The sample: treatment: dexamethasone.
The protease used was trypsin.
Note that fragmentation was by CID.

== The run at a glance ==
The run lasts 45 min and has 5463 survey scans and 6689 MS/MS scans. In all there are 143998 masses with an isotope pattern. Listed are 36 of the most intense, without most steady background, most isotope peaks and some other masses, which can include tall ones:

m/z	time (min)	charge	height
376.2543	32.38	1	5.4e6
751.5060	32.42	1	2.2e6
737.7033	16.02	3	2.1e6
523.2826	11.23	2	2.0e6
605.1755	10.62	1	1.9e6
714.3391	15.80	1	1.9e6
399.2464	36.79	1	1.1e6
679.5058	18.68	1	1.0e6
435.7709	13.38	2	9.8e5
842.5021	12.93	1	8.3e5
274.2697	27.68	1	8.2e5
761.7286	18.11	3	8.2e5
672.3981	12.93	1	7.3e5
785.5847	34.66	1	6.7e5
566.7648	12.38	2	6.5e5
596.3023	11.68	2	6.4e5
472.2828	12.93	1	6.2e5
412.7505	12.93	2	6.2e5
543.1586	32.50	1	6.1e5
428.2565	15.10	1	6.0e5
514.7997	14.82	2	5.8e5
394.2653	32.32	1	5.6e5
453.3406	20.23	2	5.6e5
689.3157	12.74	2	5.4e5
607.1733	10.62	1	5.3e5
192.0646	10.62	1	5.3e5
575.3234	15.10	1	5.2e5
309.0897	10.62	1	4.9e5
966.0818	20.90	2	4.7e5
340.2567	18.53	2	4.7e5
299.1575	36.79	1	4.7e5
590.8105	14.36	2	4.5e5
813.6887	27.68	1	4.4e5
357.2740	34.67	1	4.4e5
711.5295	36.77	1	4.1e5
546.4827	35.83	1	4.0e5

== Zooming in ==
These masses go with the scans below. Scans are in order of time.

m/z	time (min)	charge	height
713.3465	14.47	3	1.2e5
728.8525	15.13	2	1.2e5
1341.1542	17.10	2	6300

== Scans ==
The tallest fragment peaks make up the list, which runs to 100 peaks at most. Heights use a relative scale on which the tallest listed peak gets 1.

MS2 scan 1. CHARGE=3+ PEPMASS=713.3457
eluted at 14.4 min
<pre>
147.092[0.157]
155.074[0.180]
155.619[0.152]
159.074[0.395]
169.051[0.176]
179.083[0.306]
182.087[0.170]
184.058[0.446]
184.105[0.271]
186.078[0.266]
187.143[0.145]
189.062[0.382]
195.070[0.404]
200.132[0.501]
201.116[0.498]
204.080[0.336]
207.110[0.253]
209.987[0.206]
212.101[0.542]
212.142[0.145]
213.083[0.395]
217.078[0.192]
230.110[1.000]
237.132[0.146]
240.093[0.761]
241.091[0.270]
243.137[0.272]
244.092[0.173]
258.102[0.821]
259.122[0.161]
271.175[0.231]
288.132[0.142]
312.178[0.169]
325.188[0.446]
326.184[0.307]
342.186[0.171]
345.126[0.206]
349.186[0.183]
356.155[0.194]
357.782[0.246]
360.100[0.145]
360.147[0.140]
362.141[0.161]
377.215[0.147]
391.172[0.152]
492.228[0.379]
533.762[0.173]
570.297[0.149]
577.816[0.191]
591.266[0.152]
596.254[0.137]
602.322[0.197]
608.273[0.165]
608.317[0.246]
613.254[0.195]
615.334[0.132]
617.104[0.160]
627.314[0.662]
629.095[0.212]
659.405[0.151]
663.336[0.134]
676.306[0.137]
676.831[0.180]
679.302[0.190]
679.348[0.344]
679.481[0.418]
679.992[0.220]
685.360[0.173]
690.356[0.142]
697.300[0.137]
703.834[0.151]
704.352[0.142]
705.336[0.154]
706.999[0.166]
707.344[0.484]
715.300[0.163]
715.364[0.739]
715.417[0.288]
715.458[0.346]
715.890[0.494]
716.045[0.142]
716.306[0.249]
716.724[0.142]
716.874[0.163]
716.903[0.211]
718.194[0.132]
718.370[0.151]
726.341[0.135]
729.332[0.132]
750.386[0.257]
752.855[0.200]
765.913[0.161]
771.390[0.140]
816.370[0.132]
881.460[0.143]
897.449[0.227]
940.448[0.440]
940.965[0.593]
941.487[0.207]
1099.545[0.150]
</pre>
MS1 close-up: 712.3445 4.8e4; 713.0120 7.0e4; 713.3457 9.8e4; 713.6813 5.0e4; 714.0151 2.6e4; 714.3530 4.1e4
Candidate sequences:
  QEPGSNQEIKEFAAGYNVR via the M+1 peak (prob. 80%)
  none of these (prob. 20%)
Ions assigned:
ion	m/z
a_2	230.110
b_2-H2O	240.093
b_2	258.102
int. PGSN	356.155
y_10(2+)	577.816
y_5-NH3	591.266
y_5	608.317
b_6	613.254
y_17(3+)	627.314
y_6	679.348
y_12-NH3(2+)	690.356
precursor-H2O(3+)	706.999
precursor-NH3(3+)	707.344
y_7	750.386
y_8	897.449
y_17(2+)	940.448
y_17(2+) 13C	940.965

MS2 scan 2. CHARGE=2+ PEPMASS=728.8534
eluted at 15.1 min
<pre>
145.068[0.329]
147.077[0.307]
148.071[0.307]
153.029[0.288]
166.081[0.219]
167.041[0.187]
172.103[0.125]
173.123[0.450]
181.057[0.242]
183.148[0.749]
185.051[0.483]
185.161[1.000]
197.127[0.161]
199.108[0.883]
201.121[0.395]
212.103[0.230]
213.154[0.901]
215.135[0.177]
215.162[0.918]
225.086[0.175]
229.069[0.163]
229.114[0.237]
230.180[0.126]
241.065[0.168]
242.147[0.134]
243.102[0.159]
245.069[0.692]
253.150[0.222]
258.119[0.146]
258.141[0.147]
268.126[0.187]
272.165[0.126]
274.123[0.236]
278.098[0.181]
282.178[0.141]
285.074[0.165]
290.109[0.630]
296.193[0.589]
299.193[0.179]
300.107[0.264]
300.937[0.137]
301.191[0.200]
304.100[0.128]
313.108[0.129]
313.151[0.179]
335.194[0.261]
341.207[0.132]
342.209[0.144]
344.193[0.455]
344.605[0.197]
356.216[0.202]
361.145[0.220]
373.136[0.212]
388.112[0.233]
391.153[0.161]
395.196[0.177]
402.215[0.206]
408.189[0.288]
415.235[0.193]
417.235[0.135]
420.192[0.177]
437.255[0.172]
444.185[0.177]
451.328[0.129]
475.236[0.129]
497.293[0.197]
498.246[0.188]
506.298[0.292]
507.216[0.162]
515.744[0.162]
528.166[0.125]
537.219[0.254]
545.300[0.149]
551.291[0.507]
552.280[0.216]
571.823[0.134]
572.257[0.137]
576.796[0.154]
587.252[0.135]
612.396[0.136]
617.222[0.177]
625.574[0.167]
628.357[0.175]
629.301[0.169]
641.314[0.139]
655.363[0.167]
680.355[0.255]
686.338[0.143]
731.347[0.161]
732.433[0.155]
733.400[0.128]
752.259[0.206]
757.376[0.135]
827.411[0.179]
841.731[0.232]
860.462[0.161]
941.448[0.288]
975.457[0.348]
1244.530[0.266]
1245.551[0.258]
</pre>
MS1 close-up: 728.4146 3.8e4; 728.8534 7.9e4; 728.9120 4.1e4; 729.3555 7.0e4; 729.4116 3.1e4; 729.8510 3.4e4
Candidate sequences:
  LVSSENFENYVR (prob. 99%)
Ions assigned:
ion	m/z
a_2	185.161
b_2	213.154
b_3-H2O	282.178
y_3	437.255
b_5-H2O	498.246
y_4	551.291
y_5	680.355
y_6	827.411
y_7	941.448
y_10	1244.530
y_10 13C	1245.551

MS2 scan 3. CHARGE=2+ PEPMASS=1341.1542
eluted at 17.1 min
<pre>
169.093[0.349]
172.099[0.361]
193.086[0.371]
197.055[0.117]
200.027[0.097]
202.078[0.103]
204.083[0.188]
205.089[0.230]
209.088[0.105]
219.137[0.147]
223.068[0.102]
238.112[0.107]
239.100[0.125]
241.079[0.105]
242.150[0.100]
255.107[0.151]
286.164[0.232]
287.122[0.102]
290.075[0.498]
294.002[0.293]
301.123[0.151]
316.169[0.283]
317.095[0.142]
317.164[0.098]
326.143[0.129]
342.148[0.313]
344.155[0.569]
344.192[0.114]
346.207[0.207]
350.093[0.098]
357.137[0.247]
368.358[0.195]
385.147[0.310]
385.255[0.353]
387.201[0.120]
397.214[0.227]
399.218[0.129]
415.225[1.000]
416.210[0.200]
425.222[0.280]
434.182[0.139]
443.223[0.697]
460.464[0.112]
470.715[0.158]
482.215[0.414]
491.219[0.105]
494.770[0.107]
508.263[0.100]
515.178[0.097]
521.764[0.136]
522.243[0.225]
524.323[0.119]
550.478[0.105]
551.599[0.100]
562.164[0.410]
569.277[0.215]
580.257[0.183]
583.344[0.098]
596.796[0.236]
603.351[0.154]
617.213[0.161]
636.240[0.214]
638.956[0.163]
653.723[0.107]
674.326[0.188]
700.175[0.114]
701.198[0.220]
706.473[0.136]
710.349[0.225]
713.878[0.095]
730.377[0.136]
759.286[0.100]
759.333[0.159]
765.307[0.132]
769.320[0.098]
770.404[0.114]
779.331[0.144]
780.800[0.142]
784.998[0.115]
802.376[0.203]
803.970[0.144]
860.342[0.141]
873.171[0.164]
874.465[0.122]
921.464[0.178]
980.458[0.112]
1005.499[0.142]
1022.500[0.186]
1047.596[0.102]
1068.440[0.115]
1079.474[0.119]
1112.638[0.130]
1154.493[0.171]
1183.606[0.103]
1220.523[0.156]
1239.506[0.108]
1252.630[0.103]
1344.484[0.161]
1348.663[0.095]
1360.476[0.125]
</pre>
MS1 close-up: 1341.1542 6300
Candidate sequences:
  AGGTGVPAFYTPTGYGTQVQEGGVPIR via the M+1 peak (prob. 20%)
  AGGTGVPAFYTPTGYGTQVQ[Deamidated]EGGVPIR (prob. 20%)
  AGGTGVPAFYTPTGYGTQ[Deamidated]VQEGGVPIR (prob. 20%)
  none of these (prob. 40%)
Deamidation and a 13C precursor both add about 1 Da.
Ions assigned for the first candidate:
ion	m/z
b_5-H2O	326.143
b_5	344.155
y_3	385.255
a_6	415.225
b_6-H2O	425.222
b_6	443.223
y_5-NH3	524.323
b_10	921.464
b_11	1022.500

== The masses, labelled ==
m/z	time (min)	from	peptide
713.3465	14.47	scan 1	QEPGSNQEIKEFAAGYNVR via the M+1 peak (uncertain)
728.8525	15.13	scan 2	LVSSENFENYVR
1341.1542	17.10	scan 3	AGGTGVPAFYTPTGYGTQVQEGGVPIR via the M+1 peak (only a guess)